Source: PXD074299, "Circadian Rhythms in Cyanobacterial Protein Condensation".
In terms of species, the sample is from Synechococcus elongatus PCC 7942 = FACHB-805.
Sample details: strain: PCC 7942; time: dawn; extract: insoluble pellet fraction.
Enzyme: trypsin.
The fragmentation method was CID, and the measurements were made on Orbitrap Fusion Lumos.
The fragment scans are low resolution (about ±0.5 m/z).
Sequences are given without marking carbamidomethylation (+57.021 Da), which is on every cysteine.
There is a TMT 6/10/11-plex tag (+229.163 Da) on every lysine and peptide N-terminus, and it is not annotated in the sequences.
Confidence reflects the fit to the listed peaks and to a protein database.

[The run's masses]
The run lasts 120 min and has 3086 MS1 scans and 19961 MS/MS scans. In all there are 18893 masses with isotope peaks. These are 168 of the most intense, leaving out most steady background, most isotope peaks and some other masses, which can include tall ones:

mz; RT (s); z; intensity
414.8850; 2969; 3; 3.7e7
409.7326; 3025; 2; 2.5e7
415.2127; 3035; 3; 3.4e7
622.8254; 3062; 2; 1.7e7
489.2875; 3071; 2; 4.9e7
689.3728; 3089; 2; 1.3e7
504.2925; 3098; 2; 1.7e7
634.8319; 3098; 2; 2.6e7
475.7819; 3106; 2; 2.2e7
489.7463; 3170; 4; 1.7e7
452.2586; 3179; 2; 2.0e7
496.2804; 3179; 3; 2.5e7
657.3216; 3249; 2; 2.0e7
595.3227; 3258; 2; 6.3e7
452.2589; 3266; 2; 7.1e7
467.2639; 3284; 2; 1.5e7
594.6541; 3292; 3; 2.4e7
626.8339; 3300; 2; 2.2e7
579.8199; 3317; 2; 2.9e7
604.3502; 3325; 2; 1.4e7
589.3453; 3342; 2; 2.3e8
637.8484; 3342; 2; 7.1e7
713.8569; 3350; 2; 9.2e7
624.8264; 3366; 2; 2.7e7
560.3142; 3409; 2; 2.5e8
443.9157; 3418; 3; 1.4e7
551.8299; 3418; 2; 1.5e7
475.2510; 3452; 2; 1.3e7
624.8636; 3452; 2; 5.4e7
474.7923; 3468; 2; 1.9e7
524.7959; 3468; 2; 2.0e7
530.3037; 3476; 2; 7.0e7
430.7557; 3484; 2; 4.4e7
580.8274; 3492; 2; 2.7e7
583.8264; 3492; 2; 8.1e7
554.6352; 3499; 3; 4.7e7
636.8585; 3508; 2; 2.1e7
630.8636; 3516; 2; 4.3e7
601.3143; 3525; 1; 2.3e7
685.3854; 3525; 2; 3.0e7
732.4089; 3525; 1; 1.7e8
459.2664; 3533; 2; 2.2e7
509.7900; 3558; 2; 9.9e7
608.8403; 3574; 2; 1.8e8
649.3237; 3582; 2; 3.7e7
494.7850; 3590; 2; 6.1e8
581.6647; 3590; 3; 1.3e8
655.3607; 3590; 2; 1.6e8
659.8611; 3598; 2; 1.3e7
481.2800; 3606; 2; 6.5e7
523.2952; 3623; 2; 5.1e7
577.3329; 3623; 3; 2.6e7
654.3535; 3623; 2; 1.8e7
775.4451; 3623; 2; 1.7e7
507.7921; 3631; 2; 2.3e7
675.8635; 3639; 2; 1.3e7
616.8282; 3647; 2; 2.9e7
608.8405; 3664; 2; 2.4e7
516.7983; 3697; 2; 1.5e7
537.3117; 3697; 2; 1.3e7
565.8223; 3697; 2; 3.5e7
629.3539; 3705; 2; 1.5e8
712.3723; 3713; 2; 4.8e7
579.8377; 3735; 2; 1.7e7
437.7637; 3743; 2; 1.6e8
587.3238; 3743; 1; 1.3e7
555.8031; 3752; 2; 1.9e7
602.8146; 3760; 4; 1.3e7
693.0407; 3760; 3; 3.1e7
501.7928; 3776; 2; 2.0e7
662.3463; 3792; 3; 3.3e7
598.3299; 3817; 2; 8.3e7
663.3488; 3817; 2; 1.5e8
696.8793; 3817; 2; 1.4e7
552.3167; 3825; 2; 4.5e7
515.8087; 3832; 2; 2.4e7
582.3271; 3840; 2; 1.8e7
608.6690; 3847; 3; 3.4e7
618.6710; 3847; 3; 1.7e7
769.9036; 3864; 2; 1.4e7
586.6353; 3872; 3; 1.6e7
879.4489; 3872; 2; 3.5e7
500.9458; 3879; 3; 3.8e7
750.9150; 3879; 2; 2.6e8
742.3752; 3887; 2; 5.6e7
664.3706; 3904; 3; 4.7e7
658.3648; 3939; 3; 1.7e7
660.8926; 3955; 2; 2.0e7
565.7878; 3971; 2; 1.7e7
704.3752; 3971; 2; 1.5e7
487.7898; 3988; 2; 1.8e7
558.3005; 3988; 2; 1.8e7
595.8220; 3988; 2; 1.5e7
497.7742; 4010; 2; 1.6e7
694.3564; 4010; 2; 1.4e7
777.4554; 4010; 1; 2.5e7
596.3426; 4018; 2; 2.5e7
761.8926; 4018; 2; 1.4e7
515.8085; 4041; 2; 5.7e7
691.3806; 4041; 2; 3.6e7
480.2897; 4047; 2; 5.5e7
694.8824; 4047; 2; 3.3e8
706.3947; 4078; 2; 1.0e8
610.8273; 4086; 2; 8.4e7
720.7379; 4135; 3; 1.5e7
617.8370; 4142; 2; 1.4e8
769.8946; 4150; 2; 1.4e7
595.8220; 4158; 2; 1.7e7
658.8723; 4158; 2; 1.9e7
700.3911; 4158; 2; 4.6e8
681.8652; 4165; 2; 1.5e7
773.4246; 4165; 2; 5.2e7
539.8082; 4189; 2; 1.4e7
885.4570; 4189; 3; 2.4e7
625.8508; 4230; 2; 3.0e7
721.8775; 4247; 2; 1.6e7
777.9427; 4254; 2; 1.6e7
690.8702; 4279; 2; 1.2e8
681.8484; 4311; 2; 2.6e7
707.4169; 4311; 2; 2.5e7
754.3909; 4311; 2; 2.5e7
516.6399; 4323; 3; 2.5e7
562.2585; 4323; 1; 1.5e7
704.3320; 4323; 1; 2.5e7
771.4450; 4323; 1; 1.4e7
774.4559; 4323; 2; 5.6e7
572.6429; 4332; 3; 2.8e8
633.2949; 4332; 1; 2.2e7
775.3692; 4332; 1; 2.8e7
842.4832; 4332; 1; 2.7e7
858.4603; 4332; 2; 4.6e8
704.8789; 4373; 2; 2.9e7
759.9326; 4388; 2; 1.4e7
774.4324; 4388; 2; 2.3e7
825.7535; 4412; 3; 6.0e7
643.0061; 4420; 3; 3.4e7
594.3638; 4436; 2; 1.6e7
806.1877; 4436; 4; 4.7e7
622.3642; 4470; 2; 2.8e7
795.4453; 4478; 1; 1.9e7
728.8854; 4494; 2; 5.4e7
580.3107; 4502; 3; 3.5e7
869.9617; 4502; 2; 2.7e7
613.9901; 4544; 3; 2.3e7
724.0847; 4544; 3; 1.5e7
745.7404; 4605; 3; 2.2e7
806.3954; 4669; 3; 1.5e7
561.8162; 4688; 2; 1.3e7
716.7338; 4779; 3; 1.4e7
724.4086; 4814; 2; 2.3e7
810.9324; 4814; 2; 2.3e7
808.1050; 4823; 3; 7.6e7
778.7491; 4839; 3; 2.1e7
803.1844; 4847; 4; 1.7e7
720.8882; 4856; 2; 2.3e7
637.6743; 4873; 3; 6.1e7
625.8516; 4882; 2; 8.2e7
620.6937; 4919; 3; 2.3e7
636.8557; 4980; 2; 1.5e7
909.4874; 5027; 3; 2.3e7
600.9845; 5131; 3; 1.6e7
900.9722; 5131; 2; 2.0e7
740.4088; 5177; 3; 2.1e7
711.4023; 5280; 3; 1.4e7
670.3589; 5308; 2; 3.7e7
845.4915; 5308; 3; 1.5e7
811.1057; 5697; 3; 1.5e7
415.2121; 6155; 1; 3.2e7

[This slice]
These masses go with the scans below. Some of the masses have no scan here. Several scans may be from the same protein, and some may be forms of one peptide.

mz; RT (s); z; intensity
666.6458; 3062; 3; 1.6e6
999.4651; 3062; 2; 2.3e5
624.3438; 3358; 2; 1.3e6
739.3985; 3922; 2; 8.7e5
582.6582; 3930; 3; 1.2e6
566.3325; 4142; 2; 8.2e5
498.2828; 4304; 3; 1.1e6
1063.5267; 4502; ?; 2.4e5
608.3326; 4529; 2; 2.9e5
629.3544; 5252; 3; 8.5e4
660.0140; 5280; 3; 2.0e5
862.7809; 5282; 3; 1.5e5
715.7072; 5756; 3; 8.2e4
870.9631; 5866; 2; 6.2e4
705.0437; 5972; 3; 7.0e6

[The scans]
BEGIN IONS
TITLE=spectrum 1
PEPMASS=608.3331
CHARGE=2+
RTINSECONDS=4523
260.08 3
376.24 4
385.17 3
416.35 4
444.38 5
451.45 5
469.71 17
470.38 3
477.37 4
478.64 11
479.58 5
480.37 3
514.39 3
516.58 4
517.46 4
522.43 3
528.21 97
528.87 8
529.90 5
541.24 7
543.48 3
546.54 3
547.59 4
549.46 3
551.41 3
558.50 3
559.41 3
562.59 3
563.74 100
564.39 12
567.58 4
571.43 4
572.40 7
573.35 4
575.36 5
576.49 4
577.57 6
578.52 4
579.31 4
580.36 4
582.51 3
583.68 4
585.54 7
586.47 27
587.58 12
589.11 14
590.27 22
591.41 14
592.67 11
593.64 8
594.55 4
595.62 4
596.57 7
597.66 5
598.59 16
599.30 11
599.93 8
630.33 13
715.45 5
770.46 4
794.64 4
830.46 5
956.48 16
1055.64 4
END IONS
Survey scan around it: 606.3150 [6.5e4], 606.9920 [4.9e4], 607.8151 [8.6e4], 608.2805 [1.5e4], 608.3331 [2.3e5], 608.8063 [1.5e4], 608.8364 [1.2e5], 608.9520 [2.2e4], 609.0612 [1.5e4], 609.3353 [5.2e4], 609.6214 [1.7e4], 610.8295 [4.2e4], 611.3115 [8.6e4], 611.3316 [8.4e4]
Identified fragments: none
Assignment: no confident match

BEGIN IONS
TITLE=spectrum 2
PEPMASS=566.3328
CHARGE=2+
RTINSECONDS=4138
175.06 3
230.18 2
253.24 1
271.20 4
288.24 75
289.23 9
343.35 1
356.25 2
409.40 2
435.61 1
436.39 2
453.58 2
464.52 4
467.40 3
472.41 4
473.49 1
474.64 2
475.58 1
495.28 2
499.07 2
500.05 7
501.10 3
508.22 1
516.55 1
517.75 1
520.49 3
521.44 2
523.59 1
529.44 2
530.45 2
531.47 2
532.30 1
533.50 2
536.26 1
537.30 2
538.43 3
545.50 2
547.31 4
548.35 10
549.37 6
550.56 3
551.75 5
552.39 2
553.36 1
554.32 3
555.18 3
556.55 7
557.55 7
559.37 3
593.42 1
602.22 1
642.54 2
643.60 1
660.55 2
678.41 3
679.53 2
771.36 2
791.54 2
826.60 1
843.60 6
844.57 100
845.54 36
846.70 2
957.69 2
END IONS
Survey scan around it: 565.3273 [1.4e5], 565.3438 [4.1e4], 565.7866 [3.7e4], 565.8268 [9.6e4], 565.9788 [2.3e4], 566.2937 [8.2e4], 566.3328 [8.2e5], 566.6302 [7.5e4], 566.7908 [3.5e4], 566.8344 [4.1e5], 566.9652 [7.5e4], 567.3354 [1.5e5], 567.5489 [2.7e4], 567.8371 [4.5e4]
Identified fragments: y1 +R at 175.06; y2 +I at 288.24; b3 +LEG at 529.44; b6 +ISD at 844.57; b7 +I at 957.69; y2-NH3 at 271.20; b6+i at 845.54
Assignment: LEGISDIR - near certain, 98%
From: DNA gyrase subunit A (gyrA, Q31RN3)

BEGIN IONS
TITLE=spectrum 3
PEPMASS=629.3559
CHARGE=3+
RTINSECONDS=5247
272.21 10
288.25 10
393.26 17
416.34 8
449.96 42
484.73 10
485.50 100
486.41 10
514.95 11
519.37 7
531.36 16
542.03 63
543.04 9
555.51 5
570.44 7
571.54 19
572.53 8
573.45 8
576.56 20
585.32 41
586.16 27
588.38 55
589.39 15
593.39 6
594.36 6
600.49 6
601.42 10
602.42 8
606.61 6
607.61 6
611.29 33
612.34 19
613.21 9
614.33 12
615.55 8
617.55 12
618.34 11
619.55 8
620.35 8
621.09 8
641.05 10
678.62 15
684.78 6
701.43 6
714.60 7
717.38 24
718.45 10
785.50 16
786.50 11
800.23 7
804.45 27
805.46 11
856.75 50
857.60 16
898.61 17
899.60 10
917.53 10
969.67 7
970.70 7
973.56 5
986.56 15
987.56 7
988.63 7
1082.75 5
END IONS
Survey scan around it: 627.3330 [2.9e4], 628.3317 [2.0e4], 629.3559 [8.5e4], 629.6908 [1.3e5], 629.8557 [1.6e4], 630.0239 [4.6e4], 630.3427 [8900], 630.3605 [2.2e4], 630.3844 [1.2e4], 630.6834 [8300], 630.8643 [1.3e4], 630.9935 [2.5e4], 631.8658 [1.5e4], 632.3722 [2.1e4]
Identified fragments: y2 +LR at 288.25; y3 +Q at 416.34; y4 +D at 531.36; y5 +G at 588.38; y6 +E at 717.38; y7 +S at 804.45; y8 +L at 917.53; b4 at 601.42; b5 +I at 714.60; b7 +AI at 898.61; b7(2+) at 449.96; b8 +A at 969.67; b8(2+) at 485.50; b9 +L at 1082.75; b9(2+) at 542.03; b10(2+) +S at 585.32; b12(2+) +EG at 678.62; b14(2+) +DQ at 800.23; b15(2+) +L at 856.75; y5-H2O at 570.44; b10-H2O(2+) at 576.56; b11-H2O(2+) at 641.05; a4 at 573.45; b6 or y15(2+) at 785.50; y5+i at 589.39; y6+i at 718.45; y7+i at 805.46; b7+i at 899.60
Assignment: SNGLIAIALSEGDQLR - near certain, 99%
From: DNA gyrase subunit A (gyrA, Q31RN3)

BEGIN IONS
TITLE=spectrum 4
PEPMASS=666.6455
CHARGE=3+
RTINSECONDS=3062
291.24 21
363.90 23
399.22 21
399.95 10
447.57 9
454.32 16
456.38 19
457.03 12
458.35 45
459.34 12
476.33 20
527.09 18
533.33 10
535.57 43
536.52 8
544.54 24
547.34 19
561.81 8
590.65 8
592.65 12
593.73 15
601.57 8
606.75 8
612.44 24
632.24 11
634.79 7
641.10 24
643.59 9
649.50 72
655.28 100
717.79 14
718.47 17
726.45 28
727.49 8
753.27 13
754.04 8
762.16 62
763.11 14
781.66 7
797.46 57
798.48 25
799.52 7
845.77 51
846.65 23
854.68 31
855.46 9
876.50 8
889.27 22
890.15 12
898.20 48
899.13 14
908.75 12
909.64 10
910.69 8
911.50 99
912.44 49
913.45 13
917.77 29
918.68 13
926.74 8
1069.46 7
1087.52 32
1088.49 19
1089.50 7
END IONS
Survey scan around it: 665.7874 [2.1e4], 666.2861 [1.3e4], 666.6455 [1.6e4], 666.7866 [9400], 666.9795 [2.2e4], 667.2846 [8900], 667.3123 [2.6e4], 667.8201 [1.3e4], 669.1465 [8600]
Identified fragments: y3 +SGQ at 291.24; y5 +GQ at 476.33; y6 +A at 547.34; y8 +GN at 718.47; y10 +GT at 876.50; y13 +PGG at 1087.52; b2 +NN at 458.35; b4 +PG at 612.44; b6 +GG at 726.45; b7 +A at 797.46; b8 +N at 911.50; b10(2+) +PG at 533.33; b11(2+) +G at 561.81; b12(2+) +G at 590.65; b13(2+) +T at 641.10; b16(2+) +GNA at 762.16; b18(2+) +GQ at 854.68; b19(2+) +S at 898.20; b20(2+) +G at 926.74; y13-H2O at 1069.46; b17-H2O(2+) at 781.66; b18-H2O(2+) at 845.77; b2+i at 459.34; b6+i at 727.49; b7+i at 798.48; b8+i at 912.44; y13+i at 1088.49
Assignment: NNPGGGANPGGGTGNAGQSGQ - near certain, 99%
From: Type IV pilus assembly protein PilO (Synpcc7942_2451, Q31KD8)

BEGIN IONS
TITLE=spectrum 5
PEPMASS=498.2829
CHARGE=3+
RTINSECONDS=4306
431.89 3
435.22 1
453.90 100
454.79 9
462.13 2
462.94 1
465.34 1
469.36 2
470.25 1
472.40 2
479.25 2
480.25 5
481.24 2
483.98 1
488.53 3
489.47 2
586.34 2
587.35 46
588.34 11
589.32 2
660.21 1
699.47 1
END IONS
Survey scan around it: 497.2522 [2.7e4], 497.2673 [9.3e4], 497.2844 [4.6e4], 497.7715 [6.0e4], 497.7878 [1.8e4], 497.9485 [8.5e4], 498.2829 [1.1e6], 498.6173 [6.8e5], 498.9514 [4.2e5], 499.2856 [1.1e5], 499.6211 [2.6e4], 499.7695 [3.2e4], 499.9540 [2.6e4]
Identified fragments: y7(2+) or b5(2+) at 453.90; y5 or b3 at 587.35
Assignment: IEDYRDILAR - very likely, 85%
From: DNA gyrase subunit A (gyrA, Q31RN3)

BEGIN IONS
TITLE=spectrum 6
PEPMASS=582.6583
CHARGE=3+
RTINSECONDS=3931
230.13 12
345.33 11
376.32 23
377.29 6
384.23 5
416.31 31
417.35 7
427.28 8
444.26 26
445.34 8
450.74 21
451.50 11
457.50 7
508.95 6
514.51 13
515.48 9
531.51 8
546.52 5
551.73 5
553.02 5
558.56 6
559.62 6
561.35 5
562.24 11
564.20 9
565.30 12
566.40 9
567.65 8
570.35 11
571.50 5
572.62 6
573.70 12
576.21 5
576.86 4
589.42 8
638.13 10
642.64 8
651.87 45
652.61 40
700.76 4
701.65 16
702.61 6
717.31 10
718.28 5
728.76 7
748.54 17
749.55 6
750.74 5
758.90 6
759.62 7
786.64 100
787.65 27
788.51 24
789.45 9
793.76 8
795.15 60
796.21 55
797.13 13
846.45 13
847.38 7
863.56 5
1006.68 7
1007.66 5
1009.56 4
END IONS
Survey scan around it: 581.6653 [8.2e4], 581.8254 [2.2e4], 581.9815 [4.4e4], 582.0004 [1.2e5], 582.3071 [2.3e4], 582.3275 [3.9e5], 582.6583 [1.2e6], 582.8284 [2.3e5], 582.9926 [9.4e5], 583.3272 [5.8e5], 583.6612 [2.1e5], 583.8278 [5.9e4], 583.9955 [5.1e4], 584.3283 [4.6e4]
Identified fragments: y6(2+) at 450.74; y10(2+) at 701.65; b1 +D at 345.33; b4 +VSW at 717.31; b5 +E at 846.45; b10(2+) at 786.64; a2 at 416.31; y4-NH3 or b2-NH3 at 427.28; y4 or b2 at 444.26; y9(2+) or b7(2+) at 651.87; b4+i at 718.28; b5+i at 847.38
Assignment: DVSWEVKPGDR - near certain, 99%
From: ATPase (Synpcc7942_0941, Q31PP8)

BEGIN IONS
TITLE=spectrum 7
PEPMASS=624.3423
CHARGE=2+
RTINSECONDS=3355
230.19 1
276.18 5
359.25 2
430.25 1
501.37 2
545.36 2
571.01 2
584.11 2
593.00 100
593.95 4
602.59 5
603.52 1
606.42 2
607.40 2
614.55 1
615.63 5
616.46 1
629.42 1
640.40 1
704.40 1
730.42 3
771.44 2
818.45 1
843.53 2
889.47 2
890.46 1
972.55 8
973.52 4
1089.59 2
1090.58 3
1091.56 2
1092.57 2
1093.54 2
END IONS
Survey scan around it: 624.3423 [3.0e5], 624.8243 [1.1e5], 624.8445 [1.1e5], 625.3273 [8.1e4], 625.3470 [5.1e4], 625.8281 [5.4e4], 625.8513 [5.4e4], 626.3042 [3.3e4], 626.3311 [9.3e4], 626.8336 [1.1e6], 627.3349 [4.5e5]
Identified fragments: y2 +TR at 276.18; y8 at 889.47; b1 +E at 359.25; b6 at 843.53; b7 +E at 972.55; y8+i at 890.46; b7+i at 973.52
Assignment: EAAQTLETR - near certain, 99%
From: DNA repair protein RecN (Synpcc7942_1779, Q31MB0)

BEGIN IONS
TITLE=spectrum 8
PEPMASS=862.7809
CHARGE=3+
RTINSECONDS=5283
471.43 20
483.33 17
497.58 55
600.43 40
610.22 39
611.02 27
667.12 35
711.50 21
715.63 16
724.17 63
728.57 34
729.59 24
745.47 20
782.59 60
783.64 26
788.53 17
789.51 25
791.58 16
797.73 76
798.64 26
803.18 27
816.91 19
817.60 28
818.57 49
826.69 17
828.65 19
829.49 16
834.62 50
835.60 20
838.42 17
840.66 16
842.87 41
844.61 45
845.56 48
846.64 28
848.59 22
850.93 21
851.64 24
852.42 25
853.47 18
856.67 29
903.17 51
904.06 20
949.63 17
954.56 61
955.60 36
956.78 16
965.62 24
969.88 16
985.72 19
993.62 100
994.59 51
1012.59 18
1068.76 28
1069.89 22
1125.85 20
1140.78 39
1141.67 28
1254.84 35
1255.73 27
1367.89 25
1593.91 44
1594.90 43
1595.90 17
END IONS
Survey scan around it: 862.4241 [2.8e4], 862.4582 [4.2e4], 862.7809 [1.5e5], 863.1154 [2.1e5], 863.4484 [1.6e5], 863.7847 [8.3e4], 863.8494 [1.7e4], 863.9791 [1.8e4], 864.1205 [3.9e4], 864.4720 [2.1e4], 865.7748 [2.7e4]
Identified fragments: y6 at 782.59; y8 +GD at 954.56; y9 +W at 1140.78; y10 +N at 1254.84; y11 +L at 1367.89; y13 +PE at 1593.91; y13(2+) at 797.73; b2 +QL at 471.43; b3 +E at 600.43; b4 +Q at 728.57; b5 +Q at 856.67; b6 +H at 993.62; b6(2+) at 497.58; b9(2+) +PEL at 667.12; b10(2+) +N at 724.17; b11(2+) +W at 816.91; b12(2+) +G at 845.56; b13(2+) +D at 903.17; b16(2+) +FAI at 1068.76; y13-H2O(2+) at 788.53; b4-NH3 at 711.50; a6 at 965.62; y6+i at 783.64; y8+i at 955.60; b6+i at 994.59; y9+i at 1141.67; y10+i at 1255.73; y13+i at 1594.90
Assignment: QLEQQHPELNWGDFAILYR - near certain, 99%
From: ATP-dependent DNA helicase (Synpcc7942_2168, Q31L71)

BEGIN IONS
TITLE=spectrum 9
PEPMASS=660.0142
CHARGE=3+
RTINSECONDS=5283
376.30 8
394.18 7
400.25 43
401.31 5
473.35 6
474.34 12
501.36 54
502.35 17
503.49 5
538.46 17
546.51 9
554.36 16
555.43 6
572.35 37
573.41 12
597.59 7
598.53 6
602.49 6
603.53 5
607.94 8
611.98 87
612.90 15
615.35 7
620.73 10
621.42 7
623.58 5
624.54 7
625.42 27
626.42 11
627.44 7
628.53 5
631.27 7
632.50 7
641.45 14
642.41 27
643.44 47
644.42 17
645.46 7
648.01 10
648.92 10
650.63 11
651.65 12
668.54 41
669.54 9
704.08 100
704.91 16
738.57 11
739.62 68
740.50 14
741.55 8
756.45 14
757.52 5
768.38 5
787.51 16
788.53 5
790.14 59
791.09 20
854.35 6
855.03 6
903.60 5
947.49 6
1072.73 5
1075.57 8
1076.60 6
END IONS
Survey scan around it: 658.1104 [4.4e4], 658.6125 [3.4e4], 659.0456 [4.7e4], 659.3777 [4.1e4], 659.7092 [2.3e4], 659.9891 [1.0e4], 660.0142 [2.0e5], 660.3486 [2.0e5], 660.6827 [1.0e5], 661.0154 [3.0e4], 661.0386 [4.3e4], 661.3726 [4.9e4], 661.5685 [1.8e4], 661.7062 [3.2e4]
Identified fragments: y3 +PQR at 400.25; y4 +T at 501.36; y5 +A at 572.35; y6 +A at 643.44; y7 +L at 756.45; y8 +F at 903.60; b5 at 787.51; b6 +C at 947.49; b7 +Q at 1075.57; b7(2+) at 538.46; b8(2+) +F at 611.98; b9(2+) +L at 668.54; b10(2+) +A at 704.08; b11(2+) +A at 739.62; b12(2+) +T at 790.14; y5-H2O at 554.36; y6-H2O at 625.42; y3+i at 401.31; y4+i at 502.35; y5+i at 573.41; y6-H2O+i at 626.42; y6+i at 644.42; y7+i at 757.52; b5+i at 788.53; b7+i at 1076.60
Assignment: SLEDLCQFLAATPQR - near certain, 99%
From: Nitrate import ATP-binding protein NrtC (nrtC, P38045)

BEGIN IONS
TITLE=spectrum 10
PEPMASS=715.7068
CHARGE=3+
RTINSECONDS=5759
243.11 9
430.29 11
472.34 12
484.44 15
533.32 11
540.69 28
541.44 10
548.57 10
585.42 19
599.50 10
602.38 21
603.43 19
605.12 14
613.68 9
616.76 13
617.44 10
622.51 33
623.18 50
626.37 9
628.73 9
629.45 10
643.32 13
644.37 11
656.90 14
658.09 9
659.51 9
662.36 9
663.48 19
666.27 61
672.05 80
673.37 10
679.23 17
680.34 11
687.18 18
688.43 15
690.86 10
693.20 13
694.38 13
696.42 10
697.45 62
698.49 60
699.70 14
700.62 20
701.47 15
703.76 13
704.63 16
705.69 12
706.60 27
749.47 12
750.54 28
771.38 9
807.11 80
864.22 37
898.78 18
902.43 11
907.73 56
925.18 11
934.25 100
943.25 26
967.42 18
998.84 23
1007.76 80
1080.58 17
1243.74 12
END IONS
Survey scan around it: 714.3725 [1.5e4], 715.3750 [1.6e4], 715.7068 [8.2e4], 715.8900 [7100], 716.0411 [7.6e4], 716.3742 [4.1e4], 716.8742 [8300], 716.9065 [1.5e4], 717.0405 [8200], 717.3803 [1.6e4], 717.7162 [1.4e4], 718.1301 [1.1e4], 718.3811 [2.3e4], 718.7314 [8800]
Identified fragments: y5 at 533.32; y8 +QQL at 902.43; b2 +TV at 430.29; b4 +TA at 602.38; b5 +F at 749.47; b6 +W[+31.9898] at 967.42; b7 +L at 1080.58; b8 +Y at 1243.74; b8(2+) at 622.51; b10(2+) +QQ at 750.54; b11(2+) +L at 807.11; b12(2+) +N at 864.22; b13(2+) +S at 907.73; b14(2+) +A at 943.25; b15(2+) +E at 1007.76; y2-H2O at 243.11; b14-H2O(2+) at 934.25
Assignment: TVTAFW[+31.9898]LYQQLNSAEL - toss-up, 40%
From: ADP-ribose pyrophosphatase (Synpcc7942_2271, Q31KW8), if the peptide is right

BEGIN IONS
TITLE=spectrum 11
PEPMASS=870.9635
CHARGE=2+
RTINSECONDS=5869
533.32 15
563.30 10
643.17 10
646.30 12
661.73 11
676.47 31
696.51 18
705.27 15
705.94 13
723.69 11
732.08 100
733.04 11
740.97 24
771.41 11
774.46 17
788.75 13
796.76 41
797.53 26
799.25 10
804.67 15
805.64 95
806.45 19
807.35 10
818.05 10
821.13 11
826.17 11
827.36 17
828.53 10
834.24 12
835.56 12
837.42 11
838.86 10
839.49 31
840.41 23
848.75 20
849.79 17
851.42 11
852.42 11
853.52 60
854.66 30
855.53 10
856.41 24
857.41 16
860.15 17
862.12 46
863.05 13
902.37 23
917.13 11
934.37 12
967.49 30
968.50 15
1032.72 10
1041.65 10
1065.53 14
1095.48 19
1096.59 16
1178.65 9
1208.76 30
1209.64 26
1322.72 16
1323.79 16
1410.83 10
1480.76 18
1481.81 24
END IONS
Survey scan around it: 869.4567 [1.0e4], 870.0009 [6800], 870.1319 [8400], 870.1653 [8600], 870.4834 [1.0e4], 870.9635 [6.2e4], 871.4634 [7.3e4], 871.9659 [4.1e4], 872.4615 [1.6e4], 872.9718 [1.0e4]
Identified fragments: y5 at 533.32; y6 +L at 646.30; y7 +Q at 774.46; y8 +Q at 902.37; y9 +Y at 1065.53; y10 +L at 1178.65; b2 +FW at 563.30; b3 +L at 676.47; b4 +Y at 839.49; b5 +Q at 967.49; b6 +Q at 1095.48; b7 +L at 1208.76; b8 +N at 1322.72; b10 +SA at 1480.76; precursor-H2O(2+) at 862.12; b5+i at 968.50; b6+i at 1096.59; b7+i at 1209.64; b8+i at 1323.79
Assignment: FWLYQQLNSAEL - near certain, 99%
From: ADP-ribose pyrophosphatase (Synpcc7942_2271, Q31KW8)

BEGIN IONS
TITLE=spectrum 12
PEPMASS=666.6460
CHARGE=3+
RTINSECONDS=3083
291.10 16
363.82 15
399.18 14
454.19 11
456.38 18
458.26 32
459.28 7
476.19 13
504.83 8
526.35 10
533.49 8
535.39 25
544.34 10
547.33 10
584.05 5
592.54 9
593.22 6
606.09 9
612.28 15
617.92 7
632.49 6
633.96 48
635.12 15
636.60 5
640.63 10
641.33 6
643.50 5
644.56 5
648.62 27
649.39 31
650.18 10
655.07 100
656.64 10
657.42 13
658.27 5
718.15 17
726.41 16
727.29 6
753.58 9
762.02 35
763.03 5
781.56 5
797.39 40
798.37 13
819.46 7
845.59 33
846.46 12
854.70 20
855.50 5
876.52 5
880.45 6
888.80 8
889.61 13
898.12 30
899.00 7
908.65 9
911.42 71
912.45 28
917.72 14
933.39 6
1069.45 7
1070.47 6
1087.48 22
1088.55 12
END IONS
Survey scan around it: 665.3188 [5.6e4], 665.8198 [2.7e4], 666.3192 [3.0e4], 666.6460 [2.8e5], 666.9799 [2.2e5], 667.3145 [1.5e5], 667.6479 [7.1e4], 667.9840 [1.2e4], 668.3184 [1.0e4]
Same precursor as scan 4 and at about the same time. Recurring here: scan 4's b16(2+), b18(2+), b19(2+), y3, y5, y6, y8 and y13.
Identified fragments: y3 +SGQ at 291.10; y5 +GQ at 476.19; y6 +A at 547.33; y8 +GN at 718.15; y9 +T at 819.46; y11 +GG at 933.39; y13 +PG at 1087.48; b2 +NN at 458.26; b4 +PG at 612.28; b7 +GGA at 797.39; b8 +N at 911.42; b8(2+) at 456.38; b10(2+) +PG at 533.49; b16(2+) at 762.02; b18(2+) +GQ at 854.70; b19(2+) +S at 898.12; y13-H2O at 1069.45; b18-H2O(2+) at 845.59; b6 or b15(2+) at 726.41; b2+i at 459.28; b7+i at 798.37; b8+i at 912.45; y13+i at 1088.55
Assignment: NNPGGGANPGGGTGNAGQSGQ - near certain, 99%
From: Type IV pilus assembly protein PilO (Synpcc7942_2451, Q31KD8)

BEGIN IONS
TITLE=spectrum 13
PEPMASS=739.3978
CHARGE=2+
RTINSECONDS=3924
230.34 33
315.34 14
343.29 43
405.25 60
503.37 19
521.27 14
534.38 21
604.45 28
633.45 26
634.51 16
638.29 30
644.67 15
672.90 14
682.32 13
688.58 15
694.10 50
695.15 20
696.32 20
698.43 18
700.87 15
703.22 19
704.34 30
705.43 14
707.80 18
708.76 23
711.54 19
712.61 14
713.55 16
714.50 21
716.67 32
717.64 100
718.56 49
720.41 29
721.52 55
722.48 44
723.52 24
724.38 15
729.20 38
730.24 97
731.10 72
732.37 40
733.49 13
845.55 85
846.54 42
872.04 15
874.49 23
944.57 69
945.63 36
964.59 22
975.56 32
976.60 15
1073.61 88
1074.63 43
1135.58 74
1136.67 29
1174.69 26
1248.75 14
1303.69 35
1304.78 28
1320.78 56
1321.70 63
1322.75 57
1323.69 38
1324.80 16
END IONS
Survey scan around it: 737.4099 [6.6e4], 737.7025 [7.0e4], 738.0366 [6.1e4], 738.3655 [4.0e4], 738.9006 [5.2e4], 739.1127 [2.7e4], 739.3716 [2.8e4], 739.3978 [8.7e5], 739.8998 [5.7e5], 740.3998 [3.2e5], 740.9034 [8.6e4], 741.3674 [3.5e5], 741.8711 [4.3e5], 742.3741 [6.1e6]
Identified fragments: y3 +TER at 405.25; y4 +E at 534.38; y5 +V at 633.45; y7 +QI at 874.49; y8 +T at 975.56; y9 +C at 1135.58; b1 +L at 343.29; b2 +C at 503.37; b3 +T at 604.45; b4 +Q at 732.37; b5 +I at 845.55; b6 +V at 944.57; b7 +E at 1073.61; b8 +T at 1174.69; b9 +E at 1303.69; b4-H2O at 714.50; a1 at 315.34; a4 at 704.34; precursor-H2O(2+) at 730.24; b4+i at 733.49; b5+i at 846.54; b6+i at 945.63; y8+i at 976.60; b7+i at 1074.63; y9+i at 1136.67; b9+i at 1304.78
Assignment: LCTQIVETER - near certain, 99%
From: ATPase (Synpcc7942_0941, Q31PP8)

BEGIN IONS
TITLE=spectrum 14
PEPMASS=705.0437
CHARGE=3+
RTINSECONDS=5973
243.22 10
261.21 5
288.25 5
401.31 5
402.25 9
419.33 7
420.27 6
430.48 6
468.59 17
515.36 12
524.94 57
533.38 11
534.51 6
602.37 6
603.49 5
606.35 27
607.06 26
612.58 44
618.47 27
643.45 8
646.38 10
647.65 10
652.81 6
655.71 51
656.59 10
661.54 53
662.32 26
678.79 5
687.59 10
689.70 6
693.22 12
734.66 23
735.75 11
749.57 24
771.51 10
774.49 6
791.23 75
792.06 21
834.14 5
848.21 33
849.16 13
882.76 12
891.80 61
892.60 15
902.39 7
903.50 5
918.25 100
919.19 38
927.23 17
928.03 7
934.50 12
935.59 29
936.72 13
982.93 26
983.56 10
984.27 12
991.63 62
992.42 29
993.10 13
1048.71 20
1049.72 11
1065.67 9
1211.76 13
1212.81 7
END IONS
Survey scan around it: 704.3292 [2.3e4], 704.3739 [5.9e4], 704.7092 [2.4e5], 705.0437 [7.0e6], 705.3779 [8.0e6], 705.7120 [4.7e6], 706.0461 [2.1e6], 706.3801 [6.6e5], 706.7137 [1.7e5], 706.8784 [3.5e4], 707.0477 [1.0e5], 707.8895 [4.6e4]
Against scan 11, the neutral mass is about 372.20 Da heavier. Shared peaks include that scan's y5, y6, y7, y8 and y9. Moved by the same mass: that scan's b2 to 935.59 (b6 here), b3 to 1048.71 (b7 here), b4 to 1211.76 (b8 here).
Identified fragments: y2 +EL at 261.21; y4 +SA at 419.33; y5 +N at 533.38; y6 +L at 646.38; y7 +Q at 774.49; y8 +Q at 902.39; y9 +Y at 1065.67; b2 +TV at 430.48; b4 +TA at 602.37; b5 +F at 749.57; b6 +W at 935.59; b7 +L at 1048.71; b8 +Y at 1211.76; b8(2+) at 606.35; b10(2+) +QQ at 734.66; b11(2+) +L at 791.23; b12(2+) +N at 848.21; b13(2+) +S at 891.80; b14(2+) +A at 927.23; b15(2+) +E at 991.63; y2-H2O at 243.22; y4-H2O at 401.31; y5-H2O at 515.36; b9-H2O(2+) at 661.54; b13-H2O(2+) at 882.76; b14-H2O(2+) at 918.25; a2 or y4-NH3 at 402.25; y8+i at 903.50; b6+i at 936.72; b7+i at 1049.72; b8+i at 1212.81
Assignment: TVTAFWLYQQLNSAEL - very likely, 90%
From: ADP-ribose pyrophosphatase (Synpcc7942_2271, Q31KW8)

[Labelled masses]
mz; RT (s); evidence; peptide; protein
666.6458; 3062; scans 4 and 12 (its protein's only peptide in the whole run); NNPGGGANPGGGTGNAGQSGQ; Type IV pilus assembly protein PilO (Q31KD8) (rests on one peptide)
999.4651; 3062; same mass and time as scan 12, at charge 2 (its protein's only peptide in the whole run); NNPGGGANPGGGTGNAGQSGQ; Type IV pilus assembly protein PilO (Q31KD8) (rests on one peptide)
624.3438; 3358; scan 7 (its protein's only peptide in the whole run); EAAQTLETR; DNA repair protein RecN (Q31MB0) (rests on one peptide)
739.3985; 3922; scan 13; LCTQIVETER; ATPase (Q31PP8)
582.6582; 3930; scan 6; DVSWEVKPGDR; ATPase (Q31PP8)
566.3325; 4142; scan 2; LEGISDIR; gyrA
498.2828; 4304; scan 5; IEDYRDILAR; gyrA
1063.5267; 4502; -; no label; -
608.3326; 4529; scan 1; no label; -
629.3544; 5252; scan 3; SNGLIAIALSEGDQLR; gyrA
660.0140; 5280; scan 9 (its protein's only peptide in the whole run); SLEDLCQFLAATPQR; nrtC (rests on one peptide)
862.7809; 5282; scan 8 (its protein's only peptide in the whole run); QLEQQHPELNWGDFAILYR; ATP-dependent DNA helicase (Q31L71) (rests on one peptide)
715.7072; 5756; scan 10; TVTAFW[+31.9898]LYQQLNSAEL (only a guess); ADP-ribose pyrophosphatase (Q31KW8), if the peptide is right
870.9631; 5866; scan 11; FWLYQQLNSAEL; ADP-ribose pyrophosphatase (Q31KW8)
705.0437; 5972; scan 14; TVTAFWLYQQLNSAEL; ADP-ribose pyrophosphatase (Q31KW8)

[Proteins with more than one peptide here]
- Scans 2, 3 and 5: 3 peptides of DNA gyrase subunit A (gyrA, Q31RN3). These scans cover residues 289-296, 454-463 and 637-652 of its 856 residues.
- Scans 6 and 13: 2 peptides of ATPase (Synpcc7942_0941, Q31PP8). These scans cover residues 19-29 and 223-232 of its 569 residues.
- Scans 11 and 14: 2 peptides of ADP-ribose pyrophosphatase (Synpcc7942_2271, Q31KW8). These scans cover residues 168-183 of its 183 residues. Scan 10 may belong here too.